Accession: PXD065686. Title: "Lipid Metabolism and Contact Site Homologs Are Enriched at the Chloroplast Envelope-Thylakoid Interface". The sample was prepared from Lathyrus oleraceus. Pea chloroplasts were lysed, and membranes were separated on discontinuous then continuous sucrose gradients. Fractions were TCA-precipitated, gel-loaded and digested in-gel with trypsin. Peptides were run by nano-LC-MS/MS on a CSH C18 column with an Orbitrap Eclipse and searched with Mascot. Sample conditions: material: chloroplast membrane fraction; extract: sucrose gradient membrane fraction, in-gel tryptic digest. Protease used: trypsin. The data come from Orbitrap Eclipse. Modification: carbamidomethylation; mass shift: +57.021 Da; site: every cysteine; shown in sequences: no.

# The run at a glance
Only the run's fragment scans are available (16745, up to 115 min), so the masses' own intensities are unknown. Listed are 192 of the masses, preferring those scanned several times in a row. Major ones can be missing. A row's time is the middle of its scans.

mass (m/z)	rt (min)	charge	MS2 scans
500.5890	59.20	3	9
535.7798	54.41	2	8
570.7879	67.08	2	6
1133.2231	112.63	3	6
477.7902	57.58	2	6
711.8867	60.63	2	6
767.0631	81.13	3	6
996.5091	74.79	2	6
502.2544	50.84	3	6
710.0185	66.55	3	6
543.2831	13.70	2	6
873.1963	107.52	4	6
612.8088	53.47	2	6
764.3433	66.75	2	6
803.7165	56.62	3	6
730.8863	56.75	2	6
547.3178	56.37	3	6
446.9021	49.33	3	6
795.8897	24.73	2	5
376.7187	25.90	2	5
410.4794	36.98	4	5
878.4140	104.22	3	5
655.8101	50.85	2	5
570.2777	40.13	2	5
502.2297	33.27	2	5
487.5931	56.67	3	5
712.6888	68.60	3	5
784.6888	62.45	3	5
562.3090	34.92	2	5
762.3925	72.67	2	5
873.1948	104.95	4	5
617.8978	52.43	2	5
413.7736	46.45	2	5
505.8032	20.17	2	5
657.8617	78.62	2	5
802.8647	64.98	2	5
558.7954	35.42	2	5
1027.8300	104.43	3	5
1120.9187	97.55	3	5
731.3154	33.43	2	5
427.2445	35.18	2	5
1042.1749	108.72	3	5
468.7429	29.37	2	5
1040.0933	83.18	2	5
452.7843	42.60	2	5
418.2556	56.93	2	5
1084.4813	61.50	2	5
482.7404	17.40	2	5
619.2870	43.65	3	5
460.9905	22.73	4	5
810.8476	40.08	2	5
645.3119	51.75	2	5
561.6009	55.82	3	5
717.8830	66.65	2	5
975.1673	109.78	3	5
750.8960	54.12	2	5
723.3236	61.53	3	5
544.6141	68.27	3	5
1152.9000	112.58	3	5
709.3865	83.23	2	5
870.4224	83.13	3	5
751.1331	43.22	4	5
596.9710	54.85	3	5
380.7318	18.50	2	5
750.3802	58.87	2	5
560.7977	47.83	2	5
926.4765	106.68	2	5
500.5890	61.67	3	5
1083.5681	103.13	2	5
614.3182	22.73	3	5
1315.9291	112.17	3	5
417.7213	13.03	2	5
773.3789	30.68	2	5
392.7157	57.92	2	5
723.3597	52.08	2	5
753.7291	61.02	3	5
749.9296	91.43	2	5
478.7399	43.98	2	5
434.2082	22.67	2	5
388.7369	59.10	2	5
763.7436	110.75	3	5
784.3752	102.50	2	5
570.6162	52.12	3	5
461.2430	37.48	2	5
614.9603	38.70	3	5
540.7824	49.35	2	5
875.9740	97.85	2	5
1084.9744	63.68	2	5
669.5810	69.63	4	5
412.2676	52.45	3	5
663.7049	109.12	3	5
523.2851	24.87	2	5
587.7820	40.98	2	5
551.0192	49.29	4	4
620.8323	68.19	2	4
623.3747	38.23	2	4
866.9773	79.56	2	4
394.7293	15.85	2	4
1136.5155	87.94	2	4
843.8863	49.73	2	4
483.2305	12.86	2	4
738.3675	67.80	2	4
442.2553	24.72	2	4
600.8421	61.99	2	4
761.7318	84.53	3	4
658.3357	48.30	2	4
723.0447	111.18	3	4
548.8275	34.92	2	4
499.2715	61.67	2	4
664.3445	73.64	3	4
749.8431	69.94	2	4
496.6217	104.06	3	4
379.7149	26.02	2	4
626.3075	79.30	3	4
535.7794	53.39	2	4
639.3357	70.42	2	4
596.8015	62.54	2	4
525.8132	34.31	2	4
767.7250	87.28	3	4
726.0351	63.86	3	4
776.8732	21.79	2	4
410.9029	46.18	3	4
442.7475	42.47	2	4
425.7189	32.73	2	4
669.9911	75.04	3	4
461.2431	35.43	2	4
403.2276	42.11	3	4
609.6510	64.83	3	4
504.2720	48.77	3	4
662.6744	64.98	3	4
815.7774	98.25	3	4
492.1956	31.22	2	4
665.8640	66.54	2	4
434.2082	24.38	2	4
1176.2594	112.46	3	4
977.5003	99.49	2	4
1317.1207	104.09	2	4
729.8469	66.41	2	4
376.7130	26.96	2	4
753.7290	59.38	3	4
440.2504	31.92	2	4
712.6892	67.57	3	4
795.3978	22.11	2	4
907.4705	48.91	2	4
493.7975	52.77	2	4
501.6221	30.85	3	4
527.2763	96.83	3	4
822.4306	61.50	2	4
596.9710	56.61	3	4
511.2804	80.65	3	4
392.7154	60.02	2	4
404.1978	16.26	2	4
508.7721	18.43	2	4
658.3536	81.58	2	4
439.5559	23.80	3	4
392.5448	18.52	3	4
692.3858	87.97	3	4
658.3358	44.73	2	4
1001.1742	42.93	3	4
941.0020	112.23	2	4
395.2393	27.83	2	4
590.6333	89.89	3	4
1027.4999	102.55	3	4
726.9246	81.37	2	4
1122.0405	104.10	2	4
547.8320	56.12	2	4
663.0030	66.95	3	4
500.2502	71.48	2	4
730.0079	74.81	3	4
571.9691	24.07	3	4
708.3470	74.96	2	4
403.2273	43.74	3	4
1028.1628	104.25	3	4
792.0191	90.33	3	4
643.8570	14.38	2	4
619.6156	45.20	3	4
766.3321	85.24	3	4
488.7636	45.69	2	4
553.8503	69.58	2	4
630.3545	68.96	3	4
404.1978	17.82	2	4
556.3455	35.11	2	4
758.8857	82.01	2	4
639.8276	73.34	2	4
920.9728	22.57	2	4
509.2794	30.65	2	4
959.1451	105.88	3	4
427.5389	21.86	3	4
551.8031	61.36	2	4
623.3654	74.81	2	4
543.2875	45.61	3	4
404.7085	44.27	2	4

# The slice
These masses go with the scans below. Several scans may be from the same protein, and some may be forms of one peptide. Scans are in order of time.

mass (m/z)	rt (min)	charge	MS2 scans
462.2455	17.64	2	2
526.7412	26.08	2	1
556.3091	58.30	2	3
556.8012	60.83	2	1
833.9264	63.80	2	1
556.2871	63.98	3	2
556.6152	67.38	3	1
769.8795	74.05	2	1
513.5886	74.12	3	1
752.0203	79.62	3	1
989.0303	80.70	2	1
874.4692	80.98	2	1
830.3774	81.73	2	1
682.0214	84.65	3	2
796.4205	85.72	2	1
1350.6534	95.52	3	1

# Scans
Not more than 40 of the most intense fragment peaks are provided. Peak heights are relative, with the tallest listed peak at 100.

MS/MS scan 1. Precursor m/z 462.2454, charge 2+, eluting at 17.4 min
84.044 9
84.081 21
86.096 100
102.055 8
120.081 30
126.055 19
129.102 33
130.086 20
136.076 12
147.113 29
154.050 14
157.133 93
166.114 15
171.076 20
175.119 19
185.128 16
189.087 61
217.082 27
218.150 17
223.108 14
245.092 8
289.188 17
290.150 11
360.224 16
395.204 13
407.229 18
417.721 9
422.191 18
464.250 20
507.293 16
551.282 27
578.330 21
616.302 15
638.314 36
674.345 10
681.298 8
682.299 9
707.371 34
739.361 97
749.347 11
Peak annotations:
* 147.11 = y1
* 407.23 = y3
* 464.25 = y4
* 551.28 = y5
* 638.31 = y6
* 739.36 = y7
* 185.13 = b2
* 129.10 = y1-H2O
* 130.09 = y1-NH3
* 417.72 = y8-H2O²⁺
* 157.13 = a2
* 171.08 = int TS-H2O
* 189.09 = int TS
* 84.08 = imm(K-NH3)
* 86.10 = imm(L/I)
* 136.08 = imm(Y)
Assignment: ALTSSGPYK (confidence 0.99)

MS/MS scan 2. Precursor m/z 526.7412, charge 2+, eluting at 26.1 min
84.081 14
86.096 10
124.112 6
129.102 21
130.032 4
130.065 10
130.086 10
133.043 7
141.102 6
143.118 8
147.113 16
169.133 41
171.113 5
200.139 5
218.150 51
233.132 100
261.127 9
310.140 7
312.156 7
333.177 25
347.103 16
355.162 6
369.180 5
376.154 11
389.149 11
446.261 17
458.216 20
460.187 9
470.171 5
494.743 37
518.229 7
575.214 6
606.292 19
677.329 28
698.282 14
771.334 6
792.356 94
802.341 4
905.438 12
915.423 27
Peak annotations:
* 147.11 = y1
* 218.15 = y2
* 333.18 = y3
* 446.26 = y4
* 606.29 = y5
* 677.33 = y6
* 792.36 = y7
* 905.44 = y8
* 261.13 = b2
* 376.15 = b3
* 129.10 = y1-H2O
* 130.09 = y1-NH3
* 200.14 = y2-H2O
* 312.16 = b3-CH4SO
* 771.33 = b7-CH4SO
* 233.13 = a2
* 494.74 = precursor-CH4SO²⁺
* 518.23 = precursor-NH3²⁺
* 347.10 = int DAC
* 389.15 = int CID
* 460.19 = int IDAC
* 84.08 = imm(K-NH3)
* 86.10 = imm(L/I)
* 133.04 = imm(C(cam))
Assignment: M[Oxidation]IDACIDAK (confidence 0.99)

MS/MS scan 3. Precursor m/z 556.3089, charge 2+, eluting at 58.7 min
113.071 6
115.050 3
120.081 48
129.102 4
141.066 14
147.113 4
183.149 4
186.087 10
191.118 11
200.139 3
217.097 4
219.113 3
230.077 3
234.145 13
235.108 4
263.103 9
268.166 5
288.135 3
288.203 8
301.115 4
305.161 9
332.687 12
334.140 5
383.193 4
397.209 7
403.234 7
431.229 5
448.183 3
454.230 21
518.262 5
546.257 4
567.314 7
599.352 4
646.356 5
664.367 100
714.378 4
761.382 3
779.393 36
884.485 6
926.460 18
Peak annotations:
* 288.20 = y2
* 403.23 = y3
* 599.35 = y5
* 714.38 = y6
* 884.49 = y8
* 200.14 = a2
Assignment: QVAVDVPDIR (confidence 0.90)

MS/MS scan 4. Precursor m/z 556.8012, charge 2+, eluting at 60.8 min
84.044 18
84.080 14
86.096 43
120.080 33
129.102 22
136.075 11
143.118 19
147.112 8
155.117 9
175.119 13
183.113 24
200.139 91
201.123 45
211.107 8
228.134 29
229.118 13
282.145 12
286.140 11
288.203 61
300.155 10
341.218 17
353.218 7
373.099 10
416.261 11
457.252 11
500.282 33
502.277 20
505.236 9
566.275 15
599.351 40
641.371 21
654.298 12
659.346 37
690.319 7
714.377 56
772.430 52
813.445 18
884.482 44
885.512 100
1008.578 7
Compared with scan 3, this peptide measures about 0.98 Da heavier. Recurring here: scan 3's y2, y5, y6 and y8.
Peak annotations:
* 175.12 = y1
* 288.20 = y2
* 500.28 = y4
* 599.35 = y5
* 714.38 = y6
* 813.45 = y7
* 884.48 = y8
* 229.12 = b2
* 300.16 = b3
* 211.11 = b2-H2O
* 282.15 = b3-H2O
* 201.12 = a2
* 286.14 = int AVD
* 86.10 = imm(L/I)
Assignment: Q[Deamidated]VAVDVPDIR (confidence 0.98)

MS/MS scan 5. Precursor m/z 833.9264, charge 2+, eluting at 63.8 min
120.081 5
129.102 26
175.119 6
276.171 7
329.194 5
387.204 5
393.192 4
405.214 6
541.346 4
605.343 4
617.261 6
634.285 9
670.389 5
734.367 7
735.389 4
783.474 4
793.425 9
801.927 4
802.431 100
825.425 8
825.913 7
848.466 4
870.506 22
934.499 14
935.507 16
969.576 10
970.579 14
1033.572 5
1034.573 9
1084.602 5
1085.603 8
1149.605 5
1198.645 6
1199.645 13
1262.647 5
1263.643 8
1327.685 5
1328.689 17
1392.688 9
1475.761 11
Peak annotations:
* 175.12 = y1
* 393.19 = y3
* 605.34 = y5
* 934.50 = y8
* 1033.57 = y9
* 1262.65 = y11
* 276.17 = b2
* 405.21 = b3
* 634.29 = b5
* 329.19 = y3-CH4SO
* 541.35 = y5-CH4SO
* 670.39 = y6-CH4SO
* 783.47 = y7-CH4SO
* 870.51 = y8-CH4SO
* 969.58 = y9-CH4SO
* 1084.60 = y10-CH4SO
* 1198.65 = y11-CH4SO
* 387.20 = b3-H2O
* 617.26 = b5-NH3
* 1327.69 = b12-H2O
* 1328.69 = b12-NH3
* 801.93 = precursor-CH4SO²⁺
* 120.08 = imm(F)
Assignment: KFENDVSLEVIAM[Oxidation]R (confidence 0.99)

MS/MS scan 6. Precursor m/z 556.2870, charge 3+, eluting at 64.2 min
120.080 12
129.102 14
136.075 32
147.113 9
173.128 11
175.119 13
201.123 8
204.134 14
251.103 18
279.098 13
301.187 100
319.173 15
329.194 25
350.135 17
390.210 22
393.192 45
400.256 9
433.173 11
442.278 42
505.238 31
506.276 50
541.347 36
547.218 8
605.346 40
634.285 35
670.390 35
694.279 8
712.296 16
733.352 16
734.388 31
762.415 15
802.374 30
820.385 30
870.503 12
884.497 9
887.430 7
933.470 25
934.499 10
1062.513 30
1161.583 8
Same neutral mass as scan 5, in a different charge state and at about the same time. The peaks in common include that scan's b5, y1, y3, y5 and y8.
Peak annotations:
* 175.12 = y1
* 393.19 = y3
* 506.28 = y4
* 605.35 = y5
* 734.39 = y6
* 934.50 = y8
* 634.29 = b5
* 733.35 = b6
* 820.39 = b7
* 933.47 = b8
* 1062.51 = b9
* 1161.58 = b10
* 329.19 = y3-CH4SO
* 442.28 = y4-CH4SO
* 541.35 = y5-CH4SO
* 670.39 = y6-CH4SO
* 870.50 = y8-CH4SO
* 802.37 = b7-H2O
* 173.13 = int SL-CO
* 201.12 = int SL
* 120.08 = imm(F)
Assignment: KFENDVSLEVIAM[Oxidation]R (confidence 0.99)

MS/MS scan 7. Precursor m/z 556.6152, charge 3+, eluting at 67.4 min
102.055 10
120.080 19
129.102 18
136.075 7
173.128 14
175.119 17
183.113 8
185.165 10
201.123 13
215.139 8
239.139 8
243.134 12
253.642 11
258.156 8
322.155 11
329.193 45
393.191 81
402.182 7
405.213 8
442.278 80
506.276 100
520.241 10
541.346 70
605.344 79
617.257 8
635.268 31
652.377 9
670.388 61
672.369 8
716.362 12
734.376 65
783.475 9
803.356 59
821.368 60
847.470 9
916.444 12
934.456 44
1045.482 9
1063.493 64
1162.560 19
Compared with scan 6, the neutral mass is about 0.98 Da heavier. Shared peaks include that scan's y1, y3, y4 and y5. Shifted by that mass: that scan's b5 to 635.27, b7 to 821.37, b8 to 934.46, b9 to 1063.49, b10 to 1162.56.
Peak annotations:
* 175.12 = y1
* 322.16 = y2
* 393.19 = y3
* 506.28 = y4
* 253.64 = y4²⁺
* 605.34 = y5
* 847.47 = y7
* 405.21 = b3
* 520.24 = b4
* 635.27 = b5
* 821.37 = b7
* 934.46 = b8
* 1063.49 = b9
* 1162.56 = b10
* 258.16 = y2-CH4SO
* 329.19 = y3-CH4SO
* 442.28 = y4-CH4SO
* 541.35 = y5-CH4SO
* 670.39 = y6-CH4SO
* 783.48 = y7-CH4SO
* 617.26 = b5-H2O
* 803.36 = b7-H2O
* 402.18 = b7-H2O²⁺
* 916.44 = b8-H2O
* 1045.48 = b9-H2O
* 173.13 = int SL-CO
* 183.11 = int SL-H2O
* 201.12 = int SL
* 215.14 = int LE-CO
* 243.13 = int LE
* 102.06 = imm(E)
* 120.08 = imm(F)
Assignment: KFEN[Deamidated]DVSLEVIAM[Oxidation]R (confidence 0.98)

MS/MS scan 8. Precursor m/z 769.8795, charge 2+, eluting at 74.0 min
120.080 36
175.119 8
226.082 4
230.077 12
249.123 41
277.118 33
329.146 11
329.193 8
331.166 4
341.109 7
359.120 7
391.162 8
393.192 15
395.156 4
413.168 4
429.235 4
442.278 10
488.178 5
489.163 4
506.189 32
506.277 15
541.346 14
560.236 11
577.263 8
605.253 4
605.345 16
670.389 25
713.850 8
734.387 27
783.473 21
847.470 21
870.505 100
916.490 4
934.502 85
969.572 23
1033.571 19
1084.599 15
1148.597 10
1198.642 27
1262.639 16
Compared with scan 5, this peptide measures about 128.09 Da lighter. The peaks in common include that scan's y1, y3, y5, y8, y9 and y11. Shifted by that mass: scan 5's b3 to 277.12 (b2 here), b5 to 506.19 (b4 here).
Peak annotations:
* 175.12 = y1
* 393.19 = y3
* 506.28 = y4
* 605.35 = y5
* 734.39 = y6
* 847.47 = y7
* 934.50 = y8
* 1033.57 = y9
* 1148.60 = y10
* 1262.64 = y11
* 277.12 = b2
* 391.16 = b3
* 506.19 = b4
* 605.25 = b5
* 329.19 = y3-CH4SO
* 442.28 = y4-CH4SO
* 541.35 = y5-CH4SO
* 670.39 = y6-CH4SO
* 783.47 = y7-CH4SO
* 870.51 = y8-CH4SO
* 916.49 = y8-H2O
* 969.57 = y9-CH4SO
* 1084.60 = y10-CH4SO
* 1198.64 = y11-CH4SO
* 488.18 = b4-H2O
* 489.16 = b4-NH3
* 249.12 = a2
* 577.26 = a5
* 230.08 = int ND
* 329.15 = int NDV
* 341.11 = int END-H2O
* 359.12 = int END
* 429.24 = int VSLE
* 120.08 = imm(F)
Assignment: FENDVSLEVIAM[Oxidation]R (confidence 0.99)

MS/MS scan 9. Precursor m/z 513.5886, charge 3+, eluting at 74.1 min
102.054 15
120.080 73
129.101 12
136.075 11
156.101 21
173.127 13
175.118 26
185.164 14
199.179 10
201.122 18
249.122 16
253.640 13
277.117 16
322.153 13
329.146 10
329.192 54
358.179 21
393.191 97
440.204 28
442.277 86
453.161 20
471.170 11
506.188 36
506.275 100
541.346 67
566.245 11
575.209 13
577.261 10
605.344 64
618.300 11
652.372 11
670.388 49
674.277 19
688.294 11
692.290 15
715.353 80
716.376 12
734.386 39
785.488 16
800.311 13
Same neutral mass as scan 8, in a different charge state and at about the same time. Recurring here: scan 8's b2, b4, y1, y3, y4, y5 and y6.
Peak annotations:
* 175.12 = y1
* 322.15 = y2
* 393.19 = y3
* 506.28 = y4
* 253.64 = y4²⁺
* 605.34 = y5
* 734.39 = y6
* 277.12 = b2
* 506.19 = b4
* 692.29 = b6
* 329.19 = y3-CH4SO
* 442.28 = y4-CH4SO
* 541.35 = y5-CH4SO
* 670.39 = y6-CH4SO
* 716.38 = y6-H2O
* 674.28 = b6-H2O
* 249.12 = a2
* 173.13 = int SL-CO
* 201.12 = int SL
* 329.15 = int NDV
* 102.05 = imm(E)
* 120.08 = imm(F)
Assignment: FENDVSLEVIAM[Oxidation]R (confidence 0.99)

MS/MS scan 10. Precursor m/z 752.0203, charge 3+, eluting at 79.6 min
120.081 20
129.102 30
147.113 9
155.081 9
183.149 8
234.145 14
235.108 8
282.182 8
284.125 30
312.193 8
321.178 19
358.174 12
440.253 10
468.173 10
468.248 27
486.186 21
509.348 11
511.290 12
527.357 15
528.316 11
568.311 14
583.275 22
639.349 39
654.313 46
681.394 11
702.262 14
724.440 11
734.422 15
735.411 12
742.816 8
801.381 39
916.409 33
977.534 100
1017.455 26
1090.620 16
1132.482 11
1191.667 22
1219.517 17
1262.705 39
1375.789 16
Peak annotations:
* 147.11 = y1
* 234.15 = y2
* 321.18 = y3
* 468.25 = y4
* 583.28 = y5
* 654.31 = y6
* 801.38 = y7
* 916.41 = y8
* 1017.46 = y9
* 1132.48 = y10
* 1219.52 = y11
* 282.18 = b3
* 511.29 = b5
* 639.35 = b6
* 129.10 = y1-H2O
* 742.82 = y14-H2O²⁺
* 734.42 = b7-H2O
* 735.41 = b7-NH3
* 155.08 = int PG
* 235.11 = int FS
* 284.13 = int PGE
* 312.19 = int PIT
* 358.17 = int TQQ
* 440.25 = int PITQ
* 486.19 = int PGESD
* 568.31 = int PITQQ
* 681.39 = int PITQQL
* 120.08 = imm(F)
Assignment: APITQQLPGESDTDFADFSSK (confidence 0.99)

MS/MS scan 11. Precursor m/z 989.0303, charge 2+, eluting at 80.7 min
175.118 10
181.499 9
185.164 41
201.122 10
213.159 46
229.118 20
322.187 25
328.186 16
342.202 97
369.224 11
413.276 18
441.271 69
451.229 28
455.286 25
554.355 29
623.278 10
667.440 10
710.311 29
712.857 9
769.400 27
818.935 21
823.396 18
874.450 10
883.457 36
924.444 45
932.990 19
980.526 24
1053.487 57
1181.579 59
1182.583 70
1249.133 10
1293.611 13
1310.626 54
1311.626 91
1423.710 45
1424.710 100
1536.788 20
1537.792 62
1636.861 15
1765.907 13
Peak annotations:
* 175.12 = y1
* 322.19 = y2
* 451.23 = y3
* 623.28 = y5
* 710.31 = y6
* 823.40 = y7
* 924.44 = y8
* 1053.49 = y9
* 1181.58 = y10
* 1310.63 = y11
* 1423.71 = y12
* 1536.79 = y13
* 213.16 = b2
* 342.20 = b3
* 441.27 = b4
* 554.36 = b5
* 667.44 = b6
* 874.45 = y15-NH3²⁺
* 185.16 = a2
* 413.28 = a4
* 980.53 = precursor-NH3²⁺
* 201.12 = int LS
* 229.12 = int VE
* 328.19 = int VEV
* 455.29 = int EVLL
* 1182.58 = y10 13C
Assignment: IVEVLLEKETLSGDEFR (confidence 0.99)

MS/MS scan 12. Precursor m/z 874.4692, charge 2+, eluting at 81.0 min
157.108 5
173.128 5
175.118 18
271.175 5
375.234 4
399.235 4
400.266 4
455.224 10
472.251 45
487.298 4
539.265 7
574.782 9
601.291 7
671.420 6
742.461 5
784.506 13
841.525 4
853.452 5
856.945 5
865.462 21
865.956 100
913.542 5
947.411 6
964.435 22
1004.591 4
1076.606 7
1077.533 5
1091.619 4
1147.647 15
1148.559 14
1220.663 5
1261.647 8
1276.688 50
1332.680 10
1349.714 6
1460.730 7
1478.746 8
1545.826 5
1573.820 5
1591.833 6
Peak annotations:
* 175.12 = y1
* 487.30 = y4
* 671.42 = y6
* 784.51 = y7
* 913.54 = y8
* 1076.61 = y9
* 1147.65 = y10
* 1276.69 = y11
* 1478.75 = y13
* 1591.83 = y14
* 472.25 = b4
* 601.29 = b5
* 964.44 = b8
* 1077.53 = b9
* 539.27 = b9²⁺
* 1148.56 = b10
* 574.78 = b10²⁺
* 1261.65 = b11
* 1332.68 = b12
* 1460.73 = b13
* 1573.82 = b14
* 157.11 = y1-H2O
* 271.18 = y2-NH3
* 399.24 = y3-NH3
* 455.22 = b4-NH3
* 947.41 = b8-NH3
* 1545.83 = a14
* 865.46 = precursor-H2O²⁺
* 865.96 = precursor-NH3²⁺
Assignment: RLSDEAYEIALAQIR (confidence 0.99)
Likely interfering peptide: TVAQEESYVALVNAVR, 2+, precursor 874.96. Ions: y7 742.46, y8 841.53, y9 1004.59, y10 1091.62, y11 1220.66

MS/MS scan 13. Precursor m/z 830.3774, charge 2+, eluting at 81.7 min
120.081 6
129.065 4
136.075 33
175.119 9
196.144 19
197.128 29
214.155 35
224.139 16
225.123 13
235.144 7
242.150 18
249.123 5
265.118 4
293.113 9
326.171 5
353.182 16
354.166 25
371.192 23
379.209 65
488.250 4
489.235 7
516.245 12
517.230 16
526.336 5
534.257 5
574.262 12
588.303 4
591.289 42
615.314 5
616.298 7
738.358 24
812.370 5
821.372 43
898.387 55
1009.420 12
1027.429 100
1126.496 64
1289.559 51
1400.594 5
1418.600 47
Peak annotations:
* 175.12 = y1
* 379.21 = y3
* 591.29 = y5
* 738.36 = y6
* 898.39 = y7
* 1027.43 = y8
* 1126.50 = y9
* 1289.56 = y10
* 1418.60 = y11
* 242.15 = b2
* 371.19 = b3
* 534.26 = b4
* 574.26 = y5-NH3
* 1009.42 = y8-H2O
* 1400.59 = y11-H2O
* 224.14 = b2-H2O
* 225.12 = b2-NH3
* 353.18 = b3-H2O
* 354.17 = b3-NH3
* 516.25 = b4-H2O
* 517.23 = b4-NH3
* 615.31 = b5-H2O
* 616.30 = b5-NH3
* 214.16 = a2
* 821.37 = precursor-H2O²⁺
* 265.12 = int EY-CO
* 293.11 = int EY
* 120.08 = imm(F)
* 136.08 = imm(Y)
Assignment: QLEYVECFPDGFR (confidence 0.99)

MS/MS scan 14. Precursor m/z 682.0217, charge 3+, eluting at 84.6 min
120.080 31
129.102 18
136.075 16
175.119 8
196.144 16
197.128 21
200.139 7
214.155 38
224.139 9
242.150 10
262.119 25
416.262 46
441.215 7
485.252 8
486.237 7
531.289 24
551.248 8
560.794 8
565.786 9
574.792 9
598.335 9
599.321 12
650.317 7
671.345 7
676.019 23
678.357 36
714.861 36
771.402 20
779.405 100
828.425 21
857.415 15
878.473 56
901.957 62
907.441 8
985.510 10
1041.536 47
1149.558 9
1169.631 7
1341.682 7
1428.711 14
Peak annotations:
* 175.12 = y1
* 416.26 = y4
* 531.29 = y5
* 678.36 = y6
* 779.41 = y7
* 878.47 = y8
* 1041.54 = y9
* 1169.63 = y10
* 1341.68 = y12
* 671.35 = y12²⁺
* 1428.71 = y13
* 714.86 = y13²⁺
* 771.40 = y14²⁺
* 828.43 = y15²⁺
* 901.96 = y16²⁺
* 242.15 = b2
* 224.14 = b2-H2O
* 485.25 = b4-H2O
* 486.24 = b4-NH3
* 598.34 = b5-H2O
* 599.32 = b5-NH3
* 857.42 = b8-H2O
* 985.51 = b9-H2O
* 1149.56 = b10-NH3
* 574.79 = b10-H2O²⁺
* 214.16 = a2
* 676.02 = precursor-H2O³⁺
* 262.12 = int FN
* 120.08 = imm(F)
* 136.08 = imm(Y)
Assignment: QIFNISGDKYVTFDGLAR (confidence 0.99)

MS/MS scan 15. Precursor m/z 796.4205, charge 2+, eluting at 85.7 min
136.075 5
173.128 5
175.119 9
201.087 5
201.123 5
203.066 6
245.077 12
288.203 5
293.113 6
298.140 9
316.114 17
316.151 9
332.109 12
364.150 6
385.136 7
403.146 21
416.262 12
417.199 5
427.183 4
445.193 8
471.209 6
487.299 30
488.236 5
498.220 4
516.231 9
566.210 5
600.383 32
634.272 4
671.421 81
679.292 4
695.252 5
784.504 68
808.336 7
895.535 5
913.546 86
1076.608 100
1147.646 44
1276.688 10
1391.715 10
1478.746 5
Compared with scan 12, this peptide measures about 156.10 Da lighter. The peaks in common include that scan's y4, y6, y7, y8, y9, y10, y11 and y13. Moved by the same mass: scan 12's b4 to 316.15 (b3 here), b5 to 445.19 (b4 here), b8 to 808.34 (b7 here).
Peak annotations:
* 175.12 = y1
* 288.20 = y2
* 416.26 = y3
* 487.30 = y4
* 600.38 = y5
* 671.42 = y6
* 784.50 = y7
* 913.55 = y8
* 1076.61 = y9
* 1147.65 = y10
* 1276.69 = y11
* 1391.72 = y12
* 1478.75 = y13
* 201.12 = b2
* 316.15 = b3
* 445.19 = b4
* 516.23 = b5
* 679.29 = b6
* 808.34 = b7
* 895.54 = y8-H2O
* 298.14 = b3-H2O
* 427.18 = b4-H2O
* 498.22 = b5-H2O
* 173.13 = a2
* 417.20 = a4
* 488.24 = a5
* 201.09 = int EA
* 203.07 = int SD
* 245.08 = int DE
* 293.11 = int YE
* 316.11 = int DEA
* 332.11 = int SDE
* 364.15 = int EAY
* 403.15 = int SDEA
* 136.08 = imm(Y)
Assignment: LSDEAYEIALAQIR (confidence 0.99)

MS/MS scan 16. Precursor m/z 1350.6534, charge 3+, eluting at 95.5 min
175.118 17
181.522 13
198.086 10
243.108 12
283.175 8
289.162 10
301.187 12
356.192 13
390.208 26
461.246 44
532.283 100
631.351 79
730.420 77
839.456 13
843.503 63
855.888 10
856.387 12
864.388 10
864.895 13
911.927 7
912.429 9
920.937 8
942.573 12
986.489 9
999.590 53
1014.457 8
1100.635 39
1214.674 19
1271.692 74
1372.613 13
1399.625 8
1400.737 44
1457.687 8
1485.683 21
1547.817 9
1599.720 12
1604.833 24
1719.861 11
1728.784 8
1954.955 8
Peak annotations:
* 175.12 = y1
* 289.16 = y2
* 390.21 = y3
* 461.25 = y4
* 532.28 = y5
* 631.35 = y6
* 730.42 = y7
* 843.50 = y8
* 942.57 = y9
* 999.59 = y10
* 1100.64 = y11
* 1214.67 = y12
* 1271.69 = y13
* 1400.74 = y14
* 1547.82 = y15
* 1604.83 = y16
* 1719.86 = y17
* 1014.46 = b11
* 1372.61 = b14
* 1485.68 = b15
* 1599.72 = b16
* 864.39 = b17²⁺
* 920.94 = b18²⁺
* 198.09 = b3-H2O
* 855.89 = b17-NH3²⁺
* 911.93 = b18-H2O²⁺
* 912.43 = b18-NH3²⁺
* 1457.69 = a15
* 243.11 = int NQ
* 356.19 = int LNQ
* 856.39 = b17-NH3²⁺ 13C
* 864.90 = b17²⁺ 13C
Assignment: GTGIGGGNDEREQTLNQLLTEM[Oxidation]DGFEGNTGVIVVAATNR (confidence 0.99)

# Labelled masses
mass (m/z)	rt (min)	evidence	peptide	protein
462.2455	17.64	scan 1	ALTSSGPYK	AB hydrolase-1 domain-containing protein (A0A9D4XN65)
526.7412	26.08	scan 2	M[Oxidation]IDACIDAK	Vitamin K epoxide reductase domain-containing protein (A0A9D4YFM1)
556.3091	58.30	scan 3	QVAVDVPDIR	ATP-dependent zinc metalloprotease FTSH 2 (A0A9D4ZU44)
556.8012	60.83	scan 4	Q[Deamidated]VAVDVPDIR	ATP-dependent zinc metalloprotease FTSH 2 (A0A9D4ZU44)
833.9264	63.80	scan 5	KFENDVSLEVIAM[Oxidation]R	ATP-dependent zinc metalloprotease FTSH 2 (A0A9D4ZU44)
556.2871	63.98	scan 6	KFENDVSLEVIAM[Oxidation]R	ATP-dependent zinc metalloprotease FTSH 2 (A0A9D4ZU44)
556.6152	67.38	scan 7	KFEN[Deamidated]DVSLEVIAM[Oxidation]R	ATP-dependent zinc metalloprotease FTSH 2 (A0A9D4ZU44)
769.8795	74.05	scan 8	FENDVSLEVIAM[Oxidation]R	ATP-dependent zinc metalloprotease FTSH 2 (A0A9D4ZU44)
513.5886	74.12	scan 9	FENDVSLEVIAM[Oxidation]R	ATP-dependent zinc metalloprotease FTSH 2 (A0A9D4ZU44)
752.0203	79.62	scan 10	APITQQLPGESDTDFADFSSK	Chloroplast stem-loop binding protein of 41 kDa b (A0A9D4XT18)
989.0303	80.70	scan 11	IVEVLLEKETLSGDEFR	ATP-dependent zinc metalloprotease FTSH 2 (A0A9D4ZU44)
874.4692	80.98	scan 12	RLSDEAYEIALAQIR	ATP-dependent zinc metalloprotease FTSH 2 (A0A9D4ZU44)
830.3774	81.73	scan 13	QLEYVECFPDGFR	Vitamin K epoxide reductase domain-containing protein (A0A9D4YFM1)
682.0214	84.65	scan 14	QIFNISGDKYVTFDGLAR	Chloroplast stem-loop binding protein of 41 kDa b (A0A9D4XT18)
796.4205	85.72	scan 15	LSDEAYEIALAQIR	ATP-dependent zinc metalloprotease FTSH 2 (A0A9D4ZU44)
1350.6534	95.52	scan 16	GTGIGGGNDEREQTLNQLLTEM[Oxidation]DGFEGNTGVIVVAATNR	ATP-dependent zinc metalloprotease FTSH 2 (A0A9D4ZU44)

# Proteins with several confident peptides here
- Scans 2 and 13: 2 peptides of Vitamin K epoxide reductase domain-containing protein (KIW84_024406, A0A9D4YFM1). These scans cover residues 295-307 and 312-320 of its 356 residues.
- Scans 3, 4, 5, 6, 7, 8, 9, 11, 12, 15 and 16: 7 peptides of ATP-dependent zinc metalloprotease FTSH 2 (KIW84_072256, A0A9D4ZU44). These scans cover residues 342-380, 397-406, 420-433, 631-645 and 654-670 of its 695 residues.
- Scans 10 and 14: 2 peptides of Chloroplast stem-loop binding protein of 41 kDa b (KIW84_030679, A0A9D4XT18). These scans cover residues 88-108 and 269-286 of its 533 residues.